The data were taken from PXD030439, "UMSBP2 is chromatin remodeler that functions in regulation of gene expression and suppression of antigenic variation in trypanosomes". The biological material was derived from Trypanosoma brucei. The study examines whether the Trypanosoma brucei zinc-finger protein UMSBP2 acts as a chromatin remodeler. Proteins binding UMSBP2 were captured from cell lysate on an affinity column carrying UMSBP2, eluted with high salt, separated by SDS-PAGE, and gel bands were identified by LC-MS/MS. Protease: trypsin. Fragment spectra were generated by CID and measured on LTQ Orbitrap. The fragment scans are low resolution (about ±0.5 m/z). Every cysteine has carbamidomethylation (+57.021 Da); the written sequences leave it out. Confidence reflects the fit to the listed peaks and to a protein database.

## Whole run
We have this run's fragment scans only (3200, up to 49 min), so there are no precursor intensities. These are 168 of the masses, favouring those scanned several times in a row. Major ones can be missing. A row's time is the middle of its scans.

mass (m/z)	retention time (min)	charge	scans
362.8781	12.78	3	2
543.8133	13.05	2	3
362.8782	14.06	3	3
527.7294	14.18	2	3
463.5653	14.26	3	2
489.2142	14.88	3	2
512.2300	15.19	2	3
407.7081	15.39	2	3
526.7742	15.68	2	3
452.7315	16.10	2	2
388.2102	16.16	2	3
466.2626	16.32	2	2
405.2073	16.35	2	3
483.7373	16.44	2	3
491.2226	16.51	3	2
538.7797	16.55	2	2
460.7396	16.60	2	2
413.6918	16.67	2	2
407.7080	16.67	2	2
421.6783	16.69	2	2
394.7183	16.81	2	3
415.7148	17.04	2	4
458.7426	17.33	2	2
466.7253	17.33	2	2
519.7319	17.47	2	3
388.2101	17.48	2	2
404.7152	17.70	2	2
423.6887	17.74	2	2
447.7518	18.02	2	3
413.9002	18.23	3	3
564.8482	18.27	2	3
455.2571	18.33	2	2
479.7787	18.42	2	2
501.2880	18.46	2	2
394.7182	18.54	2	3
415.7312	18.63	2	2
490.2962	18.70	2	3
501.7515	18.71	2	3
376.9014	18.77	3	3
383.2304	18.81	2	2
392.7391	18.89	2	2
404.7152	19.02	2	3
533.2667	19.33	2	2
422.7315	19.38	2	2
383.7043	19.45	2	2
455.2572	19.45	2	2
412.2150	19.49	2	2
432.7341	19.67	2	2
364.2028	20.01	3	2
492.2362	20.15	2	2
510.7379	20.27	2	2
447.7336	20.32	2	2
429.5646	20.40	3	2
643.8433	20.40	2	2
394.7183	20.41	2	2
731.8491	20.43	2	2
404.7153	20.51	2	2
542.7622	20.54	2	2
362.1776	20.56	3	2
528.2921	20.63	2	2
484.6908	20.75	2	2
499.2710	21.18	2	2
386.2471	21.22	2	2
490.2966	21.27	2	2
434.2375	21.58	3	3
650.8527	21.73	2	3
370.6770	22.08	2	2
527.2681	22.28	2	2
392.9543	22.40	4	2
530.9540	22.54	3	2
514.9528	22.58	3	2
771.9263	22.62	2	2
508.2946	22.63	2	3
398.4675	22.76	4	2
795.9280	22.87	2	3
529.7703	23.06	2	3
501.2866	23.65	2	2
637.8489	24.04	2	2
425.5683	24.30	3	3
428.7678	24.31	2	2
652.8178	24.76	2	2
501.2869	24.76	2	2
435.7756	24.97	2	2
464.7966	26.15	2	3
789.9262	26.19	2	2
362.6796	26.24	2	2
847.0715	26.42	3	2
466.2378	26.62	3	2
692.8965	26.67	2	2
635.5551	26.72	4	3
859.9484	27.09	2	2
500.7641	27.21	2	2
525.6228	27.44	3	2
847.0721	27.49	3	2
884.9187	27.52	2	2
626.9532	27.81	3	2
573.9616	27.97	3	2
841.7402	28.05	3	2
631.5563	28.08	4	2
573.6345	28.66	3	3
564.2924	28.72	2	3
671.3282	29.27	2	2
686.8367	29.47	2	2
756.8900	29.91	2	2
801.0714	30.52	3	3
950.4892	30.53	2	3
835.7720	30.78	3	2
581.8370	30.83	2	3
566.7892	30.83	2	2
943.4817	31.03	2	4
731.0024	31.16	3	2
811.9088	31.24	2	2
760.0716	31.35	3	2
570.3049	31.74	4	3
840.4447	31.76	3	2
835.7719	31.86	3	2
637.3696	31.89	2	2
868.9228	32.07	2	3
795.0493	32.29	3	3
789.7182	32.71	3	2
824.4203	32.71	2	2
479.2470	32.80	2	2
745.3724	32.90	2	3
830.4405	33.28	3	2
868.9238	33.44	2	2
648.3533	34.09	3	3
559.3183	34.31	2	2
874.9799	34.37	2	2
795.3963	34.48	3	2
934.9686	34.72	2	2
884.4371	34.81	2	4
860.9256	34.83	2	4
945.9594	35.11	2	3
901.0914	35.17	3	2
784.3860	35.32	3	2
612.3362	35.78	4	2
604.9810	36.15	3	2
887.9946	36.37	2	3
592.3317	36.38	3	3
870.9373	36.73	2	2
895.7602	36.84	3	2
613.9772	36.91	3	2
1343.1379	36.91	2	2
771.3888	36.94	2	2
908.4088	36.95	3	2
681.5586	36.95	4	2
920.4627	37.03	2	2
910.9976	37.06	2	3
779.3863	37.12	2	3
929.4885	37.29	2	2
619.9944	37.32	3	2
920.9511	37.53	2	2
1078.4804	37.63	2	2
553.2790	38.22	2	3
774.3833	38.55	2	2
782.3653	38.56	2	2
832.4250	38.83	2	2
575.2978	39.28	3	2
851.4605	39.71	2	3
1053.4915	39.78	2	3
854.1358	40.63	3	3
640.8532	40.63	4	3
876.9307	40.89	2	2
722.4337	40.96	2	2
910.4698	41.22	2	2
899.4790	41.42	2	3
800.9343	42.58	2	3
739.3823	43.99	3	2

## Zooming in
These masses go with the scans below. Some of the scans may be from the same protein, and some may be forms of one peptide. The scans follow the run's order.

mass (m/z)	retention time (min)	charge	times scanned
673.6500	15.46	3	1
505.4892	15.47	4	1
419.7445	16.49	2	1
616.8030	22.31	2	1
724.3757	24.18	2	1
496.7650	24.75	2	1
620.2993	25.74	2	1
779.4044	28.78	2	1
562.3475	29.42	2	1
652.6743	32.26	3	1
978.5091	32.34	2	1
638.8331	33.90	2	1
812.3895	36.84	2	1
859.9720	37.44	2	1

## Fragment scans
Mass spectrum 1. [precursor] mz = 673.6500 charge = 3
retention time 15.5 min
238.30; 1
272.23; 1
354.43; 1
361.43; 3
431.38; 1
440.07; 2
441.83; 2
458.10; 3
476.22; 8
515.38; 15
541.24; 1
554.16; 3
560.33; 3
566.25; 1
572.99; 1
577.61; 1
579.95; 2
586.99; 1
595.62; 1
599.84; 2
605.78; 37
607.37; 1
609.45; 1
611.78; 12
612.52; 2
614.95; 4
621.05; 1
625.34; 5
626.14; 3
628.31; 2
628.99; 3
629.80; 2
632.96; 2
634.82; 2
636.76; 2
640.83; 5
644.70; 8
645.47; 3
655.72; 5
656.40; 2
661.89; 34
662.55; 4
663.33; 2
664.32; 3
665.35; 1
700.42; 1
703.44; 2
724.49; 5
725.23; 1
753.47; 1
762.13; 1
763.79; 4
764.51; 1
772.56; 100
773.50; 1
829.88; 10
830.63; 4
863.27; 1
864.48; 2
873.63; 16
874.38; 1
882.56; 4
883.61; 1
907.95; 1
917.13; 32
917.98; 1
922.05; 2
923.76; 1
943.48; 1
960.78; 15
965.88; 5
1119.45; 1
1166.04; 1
Best match: VSSSDPSAGPHDGGAGAAHSVR
Est. probability: 99%
Competing matches: none
Peak annotations:
y10(2+)	441.83
b5	476.22
y17(3+)	515.38
b12-H2O(2+)	560.33
y20-H2O(3+)	605.78
y20(3+)	611.78
y21(3+)	640.83
y14(2+)	644.70
b15(2+)	661.89
a8	703.44
y17(2+)	772.56
y18(2+) or b19(2+)	829.88
b20(2+) or y19(2+)	873.63
y10	882.56
y10 M+1	883.61
y20(2+)	917.13
y21(2+)	960.78

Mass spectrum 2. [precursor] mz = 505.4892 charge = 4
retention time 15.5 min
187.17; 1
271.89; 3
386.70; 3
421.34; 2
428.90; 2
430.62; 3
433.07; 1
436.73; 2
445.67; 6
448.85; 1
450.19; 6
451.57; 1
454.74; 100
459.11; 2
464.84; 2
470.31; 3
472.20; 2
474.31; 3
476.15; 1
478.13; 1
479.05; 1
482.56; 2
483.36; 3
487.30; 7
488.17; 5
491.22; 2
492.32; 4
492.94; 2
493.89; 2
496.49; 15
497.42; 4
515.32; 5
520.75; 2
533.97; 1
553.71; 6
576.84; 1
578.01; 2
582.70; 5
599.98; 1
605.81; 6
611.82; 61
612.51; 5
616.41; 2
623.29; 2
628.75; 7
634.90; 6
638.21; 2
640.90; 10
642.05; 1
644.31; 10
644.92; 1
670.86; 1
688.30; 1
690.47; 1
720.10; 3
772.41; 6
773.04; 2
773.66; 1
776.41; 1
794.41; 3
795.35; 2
The same neutral mass as scan 1, in a different charge state and at about the same time. Recurring here: scan 1's y17(2+), y20(3+) and y21(3+).
Best match: VSSSDPSAGPHDGGAGAAHSVR
Est. probability: 90%
Competing matches: none
Peak annotations:
y20(3+)	611.82
y6-NH3	623.29
y21(3+)	640.90
y17(2+)	772.41

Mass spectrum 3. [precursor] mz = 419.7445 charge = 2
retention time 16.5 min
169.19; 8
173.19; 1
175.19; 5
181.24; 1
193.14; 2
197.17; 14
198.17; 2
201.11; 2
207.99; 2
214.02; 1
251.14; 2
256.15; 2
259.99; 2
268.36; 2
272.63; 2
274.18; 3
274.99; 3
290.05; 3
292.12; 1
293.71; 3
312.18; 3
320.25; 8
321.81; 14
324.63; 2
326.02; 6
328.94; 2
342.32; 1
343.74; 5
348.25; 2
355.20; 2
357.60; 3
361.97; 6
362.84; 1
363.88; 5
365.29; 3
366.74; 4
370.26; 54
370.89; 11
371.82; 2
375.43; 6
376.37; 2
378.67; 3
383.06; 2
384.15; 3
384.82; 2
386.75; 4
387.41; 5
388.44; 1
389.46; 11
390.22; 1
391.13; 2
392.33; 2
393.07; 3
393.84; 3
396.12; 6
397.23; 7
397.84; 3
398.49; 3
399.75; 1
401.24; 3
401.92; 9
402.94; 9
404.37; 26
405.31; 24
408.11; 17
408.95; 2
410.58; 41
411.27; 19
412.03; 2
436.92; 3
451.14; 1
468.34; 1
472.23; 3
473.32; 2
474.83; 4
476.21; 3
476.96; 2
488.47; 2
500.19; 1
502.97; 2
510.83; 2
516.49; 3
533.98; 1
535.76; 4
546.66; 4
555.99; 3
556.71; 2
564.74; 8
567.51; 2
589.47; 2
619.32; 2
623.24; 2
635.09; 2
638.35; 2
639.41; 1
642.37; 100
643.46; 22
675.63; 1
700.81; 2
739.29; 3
Best match: VPPAAVER
Est. probability: 98%
Competing matches: none
Peak annotations:
a2	169.19
y1	175.19
b2	197.17
y6(2+)	321.81
b4	365.29
y7(2+)	370.26
precursor-H2O(2+)	410.58
y6	642.37
y6 M+1	643.46

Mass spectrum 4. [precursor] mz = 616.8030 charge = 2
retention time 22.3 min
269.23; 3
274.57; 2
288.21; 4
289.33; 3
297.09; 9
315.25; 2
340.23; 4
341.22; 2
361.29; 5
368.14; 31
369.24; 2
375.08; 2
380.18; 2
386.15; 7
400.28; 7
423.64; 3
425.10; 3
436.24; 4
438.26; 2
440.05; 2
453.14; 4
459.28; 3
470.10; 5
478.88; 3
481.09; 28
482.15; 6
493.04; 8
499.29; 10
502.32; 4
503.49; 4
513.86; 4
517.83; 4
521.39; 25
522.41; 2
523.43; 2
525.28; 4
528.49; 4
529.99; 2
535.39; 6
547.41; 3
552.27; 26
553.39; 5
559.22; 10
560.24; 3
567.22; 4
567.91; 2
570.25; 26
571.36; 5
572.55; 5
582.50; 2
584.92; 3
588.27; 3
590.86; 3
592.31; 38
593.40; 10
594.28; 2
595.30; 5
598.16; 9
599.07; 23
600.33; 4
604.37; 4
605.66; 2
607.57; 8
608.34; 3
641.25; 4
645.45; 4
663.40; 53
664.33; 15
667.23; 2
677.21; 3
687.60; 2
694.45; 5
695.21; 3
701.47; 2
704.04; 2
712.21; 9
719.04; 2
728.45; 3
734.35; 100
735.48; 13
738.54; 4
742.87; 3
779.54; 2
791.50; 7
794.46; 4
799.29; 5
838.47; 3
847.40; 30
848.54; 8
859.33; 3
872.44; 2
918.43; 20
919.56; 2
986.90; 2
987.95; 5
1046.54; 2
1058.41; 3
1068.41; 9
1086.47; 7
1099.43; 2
Best match: EGGAALAAACDVK
Est. probability: 99%
Competing matches: none
Peak annotations:
b4-H2O	297.09
y3	361.29
b5-H2O or y7(2+)	368.14
b5	386.15
b6	499.29
y4	521.39
y4 M+1	522.41
b7-H2O or y12(2+)	552.27
b7	570.25
b7 M+1	571.36
y5	592.31
y5 M+1	593.40
b8	641.25
y6	663.40
y6 M+1	664.33
b9	712.21
y7	734.35
y7 M+1	735.48
y8	847.40
y8 M+1	848.54
b10	872.44
y9	918.43
y9 M+1	919.56
y11	1046.54
b12-H2O	1068.41

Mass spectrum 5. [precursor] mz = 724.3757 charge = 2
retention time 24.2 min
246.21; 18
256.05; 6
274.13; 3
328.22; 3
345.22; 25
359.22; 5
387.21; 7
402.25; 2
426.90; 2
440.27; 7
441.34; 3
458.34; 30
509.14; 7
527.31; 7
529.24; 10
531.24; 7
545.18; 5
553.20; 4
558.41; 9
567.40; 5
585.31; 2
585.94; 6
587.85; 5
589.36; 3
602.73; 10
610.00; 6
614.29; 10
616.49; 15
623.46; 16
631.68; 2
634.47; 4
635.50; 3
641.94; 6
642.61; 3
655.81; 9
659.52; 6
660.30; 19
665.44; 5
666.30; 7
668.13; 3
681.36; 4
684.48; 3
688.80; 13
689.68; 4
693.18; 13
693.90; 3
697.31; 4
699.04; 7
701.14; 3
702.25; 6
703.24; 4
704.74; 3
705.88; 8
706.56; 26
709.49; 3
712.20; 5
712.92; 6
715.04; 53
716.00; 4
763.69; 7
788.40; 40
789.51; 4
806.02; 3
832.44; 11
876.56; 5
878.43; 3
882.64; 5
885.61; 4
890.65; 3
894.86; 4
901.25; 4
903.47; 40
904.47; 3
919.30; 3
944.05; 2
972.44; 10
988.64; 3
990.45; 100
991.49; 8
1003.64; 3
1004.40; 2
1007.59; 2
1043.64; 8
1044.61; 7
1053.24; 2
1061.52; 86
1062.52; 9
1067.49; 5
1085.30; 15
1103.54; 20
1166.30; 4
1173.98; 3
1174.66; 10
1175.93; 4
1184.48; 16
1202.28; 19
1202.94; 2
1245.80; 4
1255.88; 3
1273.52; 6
Best match: TTAIASDGDSALVAR
Est. probability: 99%
Competing matches: none
Peak annotations:
y2	246.21
b3-H2O	256.05
b3	274.13
y3-NH3	328.22
y3	345.22
a4	359.22
b4	387.21
y4	458.34
b6-H2O	527.31
y5	529.24
y13-H2O(2+)	614.29
y6	616.49
y13(2+)	623.46
b7	660.30
precursor-H2O(2+)	715.04
y8	788.40
y8 M+1	789.51
b9	832.44
y9	903.47
y9 M+1	904.47
b11-H2O	972.44
y10	990.45
y10 M+1	991.49
y11	1061.52
y11 M+1	1062.52
b12	1103.54
y12	1174.66

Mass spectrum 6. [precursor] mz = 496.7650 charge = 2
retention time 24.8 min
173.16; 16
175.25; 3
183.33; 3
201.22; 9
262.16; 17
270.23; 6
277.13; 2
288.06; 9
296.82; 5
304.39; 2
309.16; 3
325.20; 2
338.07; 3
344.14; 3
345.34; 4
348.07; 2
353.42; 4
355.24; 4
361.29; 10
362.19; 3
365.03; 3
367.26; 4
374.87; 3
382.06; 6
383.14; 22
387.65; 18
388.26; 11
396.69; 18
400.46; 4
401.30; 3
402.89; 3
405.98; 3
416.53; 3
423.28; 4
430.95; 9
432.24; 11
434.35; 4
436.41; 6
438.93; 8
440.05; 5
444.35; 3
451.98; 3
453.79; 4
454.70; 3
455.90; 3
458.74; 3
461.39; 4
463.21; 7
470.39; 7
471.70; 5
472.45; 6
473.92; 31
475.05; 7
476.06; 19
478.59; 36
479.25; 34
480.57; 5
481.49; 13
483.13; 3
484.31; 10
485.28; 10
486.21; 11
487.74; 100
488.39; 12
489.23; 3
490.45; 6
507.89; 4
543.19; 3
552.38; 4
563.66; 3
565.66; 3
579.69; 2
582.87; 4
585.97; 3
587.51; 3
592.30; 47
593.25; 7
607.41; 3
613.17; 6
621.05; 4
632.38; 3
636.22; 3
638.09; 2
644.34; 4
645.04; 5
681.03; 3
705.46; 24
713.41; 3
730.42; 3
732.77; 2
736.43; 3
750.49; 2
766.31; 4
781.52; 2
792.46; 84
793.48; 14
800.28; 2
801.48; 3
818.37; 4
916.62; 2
Best match: SLSICAVSR
Est. probability: 99%
Competing matches: none
Peak annotations:
a2	173.16
y1	175.25
b2	201.22
y2	262.16
b3-H2O	270.23
b3	288.06
y3	361.29
y3 M+1	362.19
y7(2+)	396.69
y4	432.24
precursor-H2O(2+)	487.74
y5	592.30
y5 M+1	593.25
b6	632.38
y6	705.46
b7-H2O	713.41
y7	792.46
y7 M+1	793.48
b8	818.37

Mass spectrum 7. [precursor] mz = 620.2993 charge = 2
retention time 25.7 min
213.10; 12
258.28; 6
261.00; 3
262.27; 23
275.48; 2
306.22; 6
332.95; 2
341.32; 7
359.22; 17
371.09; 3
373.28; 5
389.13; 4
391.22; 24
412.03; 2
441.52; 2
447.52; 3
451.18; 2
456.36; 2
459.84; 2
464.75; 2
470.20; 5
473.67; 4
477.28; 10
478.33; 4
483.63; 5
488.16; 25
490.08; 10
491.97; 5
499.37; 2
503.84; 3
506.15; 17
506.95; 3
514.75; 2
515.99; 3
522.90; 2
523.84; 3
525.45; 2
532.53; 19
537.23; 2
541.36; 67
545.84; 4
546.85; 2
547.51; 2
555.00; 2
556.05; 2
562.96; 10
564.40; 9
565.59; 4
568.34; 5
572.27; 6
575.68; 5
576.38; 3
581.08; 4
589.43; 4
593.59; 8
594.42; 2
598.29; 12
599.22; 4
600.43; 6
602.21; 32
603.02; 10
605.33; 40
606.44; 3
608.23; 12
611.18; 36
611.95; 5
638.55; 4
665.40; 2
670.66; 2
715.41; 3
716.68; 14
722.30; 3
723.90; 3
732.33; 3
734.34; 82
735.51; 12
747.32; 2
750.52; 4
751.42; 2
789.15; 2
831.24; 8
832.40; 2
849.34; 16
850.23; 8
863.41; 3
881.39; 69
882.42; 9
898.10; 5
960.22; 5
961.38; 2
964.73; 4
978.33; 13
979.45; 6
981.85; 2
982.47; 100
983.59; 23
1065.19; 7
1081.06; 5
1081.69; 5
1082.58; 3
Best match: SAVTFEDVESR
Est. probability: 99%
Competing matches: none
Peak annotations:
b3	258.28
y2	262.27
b4	359.22
y3	391.22
b5-H2O	488.16
b5	506.15
b5 M+1	506.95
y9(2+)	541.36
y5	605.33
y5 M+1	606.44
precursor-H2O(2+)	611.18
b7-H2O	732.33
y6	734.34
y6 M+1	735.51
b8	849.34
b8 M+1	850.23
y7-H2O	863.41
y7	881.39
y7 M+1	882.42
b9	978.33
b9 M+1	979.45
y8	982.47
y8 M+1	983.59

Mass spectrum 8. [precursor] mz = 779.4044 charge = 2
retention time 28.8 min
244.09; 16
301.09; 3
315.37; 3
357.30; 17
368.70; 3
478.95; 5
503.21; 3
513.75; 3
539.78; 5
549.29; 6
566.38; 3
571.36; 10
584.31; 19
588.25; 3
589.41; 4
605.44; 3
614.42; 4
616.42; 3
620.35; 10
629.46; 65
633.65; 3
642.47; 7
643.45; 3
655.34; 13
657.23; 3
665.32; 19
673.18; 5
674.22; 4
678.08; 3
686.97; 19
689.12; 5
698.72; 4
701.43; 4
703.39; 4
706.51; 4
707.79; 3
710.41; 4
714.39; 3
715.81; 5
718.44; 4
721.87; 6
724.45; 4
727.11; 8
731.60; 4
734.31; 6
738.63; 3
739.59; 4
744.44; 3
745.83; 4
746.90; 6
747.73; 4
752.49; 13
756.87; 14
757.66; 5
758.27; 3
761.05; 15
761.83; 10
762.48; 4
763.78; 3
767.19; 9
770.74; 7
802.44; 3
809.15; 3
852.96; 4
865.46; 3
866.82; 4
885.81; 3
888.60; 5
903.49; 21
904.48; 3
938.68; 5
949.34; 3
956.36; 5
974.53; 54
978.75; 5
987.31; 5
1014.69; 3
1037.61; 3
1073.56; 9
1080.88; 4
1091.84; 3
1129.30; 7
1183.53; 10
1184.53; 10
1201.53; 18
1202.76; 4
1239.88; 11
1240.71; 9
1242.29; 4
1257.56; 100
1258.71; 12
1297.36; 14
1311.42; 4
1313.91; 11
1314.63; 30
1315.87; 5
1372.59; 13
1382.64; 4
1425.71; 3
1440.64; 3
Best match: NADPSVATCATLLPK
Est. probability: 99%
Competing matches: none
Peak annotations:
y2	244.09
b3	301.09
y3	357.30
y5	571.36
b6	584.31
y12-H2O(2+)	620.35
y12(2+)	629.46
y6	642.47
y6 M+1	643.45
b7	655.34
y13(2+)	686.97
y7	802.44
y8	903.49
y8 M+1	904.48
y9	974.53
y10	1073.56
b12-H2O	1183.53
b12-NH3	1184.53
b12	1201.53
y12	1257.56
y12 M+1	1258.71
b13	1314.63
y13	1372.59
y14-H2O	1425.71

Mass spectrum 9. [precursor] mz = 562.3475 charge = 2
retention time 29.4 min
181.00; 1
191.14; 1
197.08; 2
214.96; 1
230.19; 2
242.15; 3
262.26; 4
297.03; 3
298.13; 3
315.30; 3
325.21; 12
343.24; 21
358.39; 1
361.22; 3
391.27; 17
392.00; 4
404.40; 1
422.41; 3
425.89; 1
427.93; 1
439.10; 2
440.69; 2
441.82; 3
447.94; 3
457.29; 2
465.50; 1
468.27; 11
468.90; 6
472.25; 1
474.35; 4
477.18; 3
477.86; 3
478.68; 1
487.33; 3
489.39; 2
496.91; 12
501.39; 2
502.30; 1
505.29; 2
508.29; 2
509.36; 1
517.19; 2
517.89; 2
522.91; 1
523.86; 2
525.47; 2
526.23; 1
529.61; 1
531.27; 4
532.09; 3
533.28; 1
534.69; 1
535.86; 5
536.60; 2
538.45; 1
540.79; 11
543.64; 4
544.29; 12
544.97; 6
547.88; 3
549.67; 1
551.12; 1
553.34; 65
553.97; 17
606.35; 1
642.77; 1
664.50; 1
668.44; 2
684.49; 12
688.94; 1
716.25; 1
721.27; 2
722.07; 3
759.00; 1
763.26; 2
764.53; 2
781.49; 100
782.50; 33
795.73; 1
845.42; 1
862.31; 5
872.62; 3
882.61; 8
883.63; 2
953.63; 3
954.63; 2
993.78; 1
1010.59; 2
Best match: IGATPPLLVSR
Est. probability: 99%
Competing matches: none
Peak annotations:
b3	242.15
y2	262.26
a4	315.30
b4-H2O	325.21
b4	343.24
y3	361.22
y7(2+)	391.27
b5-H2O	422.41
y8(2+)	441.82
y9-H2O(2+)	468.27
y4	474.35
y10-H2O(2+)	496.91
precursor-H2O(2+)	553.34
y6	684.49
y7-NH3	764.53
y7	781.49
y7 M+1	782.50
y8	882.61
y8 M+1	883.63
y9	953.63
y9 M+1	954.63
y10	1010.59

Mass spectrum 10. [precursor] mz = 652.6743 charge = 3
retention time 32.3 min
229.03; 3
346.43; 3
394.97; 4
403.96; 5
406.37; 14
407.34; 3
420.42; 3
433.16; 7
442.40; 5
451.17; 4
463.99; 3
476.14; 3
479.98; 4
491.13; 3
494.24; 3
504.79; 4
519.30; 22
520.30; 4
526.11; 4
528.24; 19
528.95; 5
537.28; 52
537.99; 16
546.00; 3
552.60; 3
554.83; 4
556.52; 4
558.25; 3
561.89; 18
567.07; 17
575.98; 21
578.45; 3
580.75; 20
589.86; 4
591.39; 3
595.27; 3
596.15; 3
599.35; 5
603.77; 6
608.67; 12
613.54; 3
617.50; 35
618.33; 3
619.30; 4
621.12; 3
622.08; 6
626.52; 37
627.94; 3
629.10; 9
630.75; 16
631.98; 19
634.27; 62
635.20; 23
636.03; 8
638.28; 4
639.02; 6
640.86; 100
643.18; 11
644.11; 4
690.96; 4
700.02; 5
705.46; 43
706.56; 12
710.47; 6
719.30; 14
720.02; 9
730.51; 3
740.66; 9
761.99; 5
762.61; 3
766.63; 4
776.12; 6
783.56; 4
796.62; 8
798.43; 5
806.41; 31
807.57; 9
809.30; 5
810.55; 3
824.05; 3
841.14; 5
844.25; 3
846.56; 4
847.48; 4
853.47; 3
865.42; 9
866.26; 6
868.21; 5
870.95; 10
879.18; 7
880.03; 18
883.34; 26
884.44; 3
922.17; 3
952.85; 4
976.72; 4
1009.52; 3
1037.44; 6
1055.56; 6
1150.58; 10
Best match: TPFIVHTSPGLTADLCAR
Est. probability: 99%
Competing matches: none
Peak annotations:
y3	406.37
y3 M+1	407.34
y4	519.30
y4 M+1	520.30
y10(2+)	537.28
b5	558.25
b11-H2O(2+)	567.07
b11(2+)	575.98
y11(2+)	580.75
b12-H2O(2+)	617.50
b12(2+)	626.52
y5	634.27
y5 M+1	635.20
y6	705.46
y6 M+1	706.56
b14(2+)	719.30
b7	796.62
y7	806.41
y7 M+1	807.57
b8-H2O	865.42
b8-H2O M+1	866.26
b8	883.34
b8 M+1	884.44
b10	1037.44
b11	1150.58

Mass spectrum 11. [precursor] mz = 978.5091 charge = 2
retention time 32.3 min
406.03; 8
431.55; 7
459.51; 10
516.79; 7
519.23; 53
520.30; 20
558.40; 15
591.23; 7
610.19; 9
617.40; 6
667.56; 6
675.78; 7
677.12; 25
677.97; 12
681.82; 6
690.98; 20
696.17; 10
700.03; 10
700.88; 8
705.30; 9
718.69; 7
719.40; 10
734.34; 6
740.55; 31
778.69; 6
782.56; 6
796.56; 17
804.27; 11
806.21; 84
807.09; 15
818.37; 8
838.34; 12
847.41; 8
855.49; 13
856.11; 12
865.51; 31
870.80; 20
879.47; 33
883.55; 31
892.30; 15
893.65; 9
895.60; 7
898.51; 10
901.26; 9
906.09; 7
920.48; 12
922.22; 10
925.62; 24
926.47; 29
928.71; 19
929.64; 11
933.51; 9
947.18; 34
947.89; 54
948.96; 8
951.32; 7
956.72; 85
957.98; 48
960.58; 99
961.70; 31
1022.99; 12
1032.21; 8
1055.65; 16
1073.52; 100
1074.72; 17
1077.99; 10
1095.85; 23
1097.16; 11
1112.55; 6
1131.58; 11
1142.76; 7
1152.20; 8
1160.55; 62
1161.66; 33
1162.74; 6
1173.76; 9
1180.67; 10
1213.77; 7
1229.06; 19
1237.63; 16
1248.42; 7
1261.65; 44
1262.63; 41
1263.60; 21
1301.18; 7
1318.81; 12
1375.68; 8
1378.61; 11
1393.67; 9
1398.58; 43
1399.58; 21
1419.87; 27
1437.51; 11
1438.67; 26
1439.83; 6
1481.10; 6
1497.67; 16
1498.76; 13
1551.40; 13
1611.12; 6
Same neutral mass as scan 10, in a different charge state and at about the same time. Shared peaks include scan 10's b5, b8, b14(2+), y3, y4 and y6.
Best match: TPFIVHTSPGLTADLCAR
Est. probability: 99%
Competing matches: none
Peak annotations:
y3	406.03
y4	519.23
y4 M+1	520.30
b5	558.40
y13(2+)	700.03
y6	705.30
b14(2+)	719.40
y15(2+) or y7	806.21
a8	855.49
b8-H2O	865.51
y16(2+)	879.47
b8	883.55
y10	1073.52
y11	1160.55
y11 M+1	1161.66
y12	1261.65
y12 M+1	1262.63
y13	1398.58
y13 M+1	1399.58
y14	1497.67
y14 M+1	1498.76

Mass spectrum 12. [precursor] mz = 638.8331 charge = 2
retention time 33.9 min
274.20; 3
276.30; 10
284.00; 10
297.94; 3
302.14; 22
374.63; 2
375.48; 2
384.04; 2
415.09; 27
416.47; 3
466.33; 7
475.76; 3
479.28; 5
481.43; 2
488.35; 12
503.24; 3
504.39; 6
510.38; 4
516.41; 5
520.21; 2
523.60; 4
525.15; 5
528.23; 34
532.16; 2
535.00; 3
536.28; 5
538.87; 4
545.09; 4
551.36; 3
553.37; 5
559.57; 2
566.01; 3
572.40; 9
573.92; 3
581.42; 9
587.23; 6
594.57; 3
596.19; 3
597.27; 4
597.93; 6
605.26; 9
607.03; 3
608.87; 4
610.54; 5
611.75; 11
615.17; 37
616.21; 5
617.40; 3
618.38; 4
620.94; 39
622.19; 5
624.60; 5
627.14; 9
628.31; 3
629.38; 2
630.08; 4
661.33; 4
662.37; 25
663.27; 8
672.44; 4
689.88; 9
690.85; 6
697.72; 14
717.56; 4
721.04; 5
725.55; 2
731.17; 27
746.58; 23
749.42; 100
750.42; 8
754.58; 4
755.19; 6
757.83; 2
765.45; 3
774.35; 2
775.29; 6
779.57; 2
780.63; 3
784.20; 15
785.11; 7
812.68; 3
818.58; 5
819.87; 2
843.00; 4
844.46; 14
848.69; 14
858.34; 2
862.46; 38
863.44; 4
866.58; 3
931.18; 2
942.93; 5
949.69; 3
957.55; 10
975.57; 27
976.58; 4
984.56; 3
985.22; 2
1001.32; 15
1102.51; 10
Best match: DWLLSGTEVTR
Est. probability: 99%
Competing matches: none
Peak annotations:
a2	274.20
y2	276.30
b2-H2O	284.00
b2	302.14
b3	415.09
y9(2+)	488.35
y4	504.39
b4	528.23
y10-H2O(2+)	572.40
y10(2+)	581.42
b5-H2O	597.27
y5	605.26
b5	615.17
b5 M+1	616.21
y6	662.37
y6 M+1	663.27
y7	749.42
y7 M+1	750.42
y8-H2O	844.46
y8	862.46
y8 M+1	863.44
y9-H2O	957.55
y9	975.57
y9 M+1	976.58
b10	1102.51

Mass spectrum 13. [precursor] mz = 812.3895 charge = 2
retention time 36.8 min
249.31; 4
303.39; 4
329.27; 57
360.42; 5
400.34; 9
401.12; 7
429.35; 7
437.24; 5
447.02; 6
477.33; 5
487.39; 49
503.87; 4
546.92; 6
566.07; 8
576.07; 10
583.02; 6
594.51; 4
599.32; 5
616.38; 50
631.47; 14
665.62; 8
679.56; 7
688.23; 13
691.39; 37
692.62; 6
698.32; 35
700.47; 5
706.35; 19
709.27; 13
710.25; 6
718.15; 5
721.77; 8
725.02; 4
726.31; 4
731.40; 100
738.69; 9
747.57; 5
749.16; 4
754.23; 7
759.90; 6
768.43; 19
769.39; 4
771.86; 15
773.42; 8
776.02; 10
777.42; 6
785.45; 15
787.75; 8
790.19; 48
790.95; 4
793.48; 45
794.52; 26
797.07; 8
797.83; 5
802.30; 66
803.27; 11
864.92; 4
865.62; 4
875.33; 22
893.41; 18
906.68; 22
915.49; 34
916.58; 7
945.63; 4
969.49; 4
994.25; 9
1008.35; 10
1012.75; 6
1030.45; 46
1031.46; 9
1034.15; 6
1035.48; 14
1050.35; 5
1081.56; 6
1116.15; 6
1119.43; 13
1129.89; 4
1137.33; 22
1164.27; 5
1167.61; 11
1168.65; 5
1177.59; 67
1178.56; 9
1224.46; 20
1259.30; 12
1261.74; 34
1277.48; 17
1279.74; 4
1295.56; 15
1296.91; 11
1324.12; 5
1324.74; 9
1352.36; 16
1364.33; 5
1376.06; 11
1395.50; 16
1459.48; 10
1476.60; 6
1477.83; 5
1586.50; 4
Best match: EVAFFDLADESAGPR
Est. probability: 99%
Competing matches: none
Peak annotations:
y3	329.27
y4	400.34
b4-H2O	429.35
b4	447.02
y5	487.39
b5-H2O	576.07
y6-NH3	599.32
y6	616.38
b6-H2O	691.39
y13(2+)	698.32
b6	709.27
b6 M+1	710.25
y7	731.40
y8	802.30
b8-H2O	875.33
b8	893.41
y9	915.49
y9 M+1	916.58
b9	1008.35
y10	1030.45
y10 M+1	1031.46
b10-H2O	1119.43
b10	1137.33
y11	1177.59
y11 M+1	1178.56
b11	1224.46
b12-H2O	1277.48
b12	1295.56
y12	1324.74
b13	1352.36
y13	1395.50
y14-H2O	1476.60

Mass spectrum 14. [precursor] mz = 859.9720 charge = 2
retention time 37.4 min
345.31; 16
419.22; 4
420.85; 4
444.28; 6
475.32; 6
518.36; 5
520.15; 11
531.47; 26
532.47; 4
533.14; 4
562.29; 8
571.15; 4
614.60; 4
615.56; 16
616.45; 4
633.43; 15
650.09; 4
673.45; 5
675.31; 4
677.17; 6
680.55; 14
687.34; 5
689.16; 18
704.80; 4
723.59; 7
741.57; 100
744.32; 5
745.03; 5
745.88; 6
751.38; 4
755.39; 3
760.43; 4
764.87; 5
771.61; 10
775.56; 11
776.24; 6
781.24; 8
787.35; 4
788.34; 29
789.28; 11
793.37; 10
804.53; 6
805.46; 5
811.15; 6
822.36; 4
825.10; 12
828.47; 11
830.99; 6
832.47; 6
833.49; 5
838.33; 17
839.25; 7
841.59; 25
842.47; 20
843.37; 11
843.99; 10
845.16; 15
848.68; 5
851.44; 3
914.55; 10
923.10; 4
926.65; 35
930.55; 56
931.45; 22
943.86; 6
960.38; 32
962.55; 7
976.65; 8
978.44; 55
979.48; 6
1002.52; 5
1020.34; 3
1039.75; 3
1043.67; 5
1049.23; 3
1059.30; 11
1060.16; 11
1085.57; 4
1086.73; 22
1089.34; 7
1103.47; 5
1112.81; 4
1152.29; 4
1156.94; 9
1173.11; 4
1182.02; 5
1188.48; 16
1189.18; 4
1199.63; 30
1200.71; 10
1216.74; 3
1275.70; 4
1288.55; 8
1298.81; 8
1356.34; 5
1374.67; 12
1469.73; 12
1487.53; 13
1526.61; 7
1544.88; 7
Best match: GTVYVLCGQPLSVLGR
Est. probability: 99%
Competing matches: none
Peak annotations:
y3	345.31
y4	444.28
b5	520.15
y5	531.47
y5 M+1	532.47
b6-H2O	615.56
b6-H2O M+1	616.45
b6	633.43
y7-H2O	723.59
y7	741.57
b7-H2O	775.56
b7	793.37
b8-H2O	832.47
y9	926.65
b9-H2O	960.38
b9	978.44
b9 M+1	979.48
y10	1086.73
b11	1188.48
y11	1199.63
y11 M+1	1200.71
b12	1275.70
y12	1298.81
b13	1374.67
b14-H2O	1469.73
b15	1544.88

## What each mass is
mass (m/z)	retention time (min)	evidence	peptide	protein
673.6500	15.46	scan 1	VSSSDPSAGPHDGGAGAAHSVR	Tb05.1P6.770
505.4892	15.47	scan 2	VSSSDPSAGPHDGGAGAAHSVR	Tb05.1P6.770
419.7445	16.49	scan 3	VPPAAVER	Tb05.1P6.770
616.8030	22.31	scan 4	EGGAALAAACDVK	Tb05.1P6.770
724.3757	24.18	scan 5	TTAIASDGDSALVAR	Tb05.1P6.770
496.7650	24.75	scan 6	SLSICAVSR	Tb05.1P6.770
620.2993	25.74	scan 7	SAVTFEDVESR	Tb05.1P6.770
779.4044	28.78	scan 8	NADPSVATCATLLPK	Tb05.1P6.770
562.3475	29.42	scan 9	IGATPPLLVSR	Tb05.1P6.770
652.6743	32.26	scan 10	TPFIVHTSPGLTADLCAR	Tb05.1P6.770
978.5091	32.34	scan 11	TPFIVHTSPGLTADLCAR	Tb05.1P6.770
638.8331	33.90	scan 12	DWLLSGTEVTR	Tb05.1P6.770
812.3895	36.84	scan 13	EVAFFDLADESAGPR	Tb05.1P6.770
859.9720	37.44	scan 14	GTVYVLCGQPLSVLGR	Tb05.1P6.770

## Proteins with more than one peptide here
- Scans 1, 2, 3, 4, 5, 6, 7, 8, 9, 10, 11, 12, 13 and 14: 12 peptides of Uncharacterized protein (Tb05.1P6.770, Q57ZP7). These scans cover residues 66-80, 85-95, 99-113, 121-150, 282-321, 332-346, 383-411 and 422-430 of its 467 residues.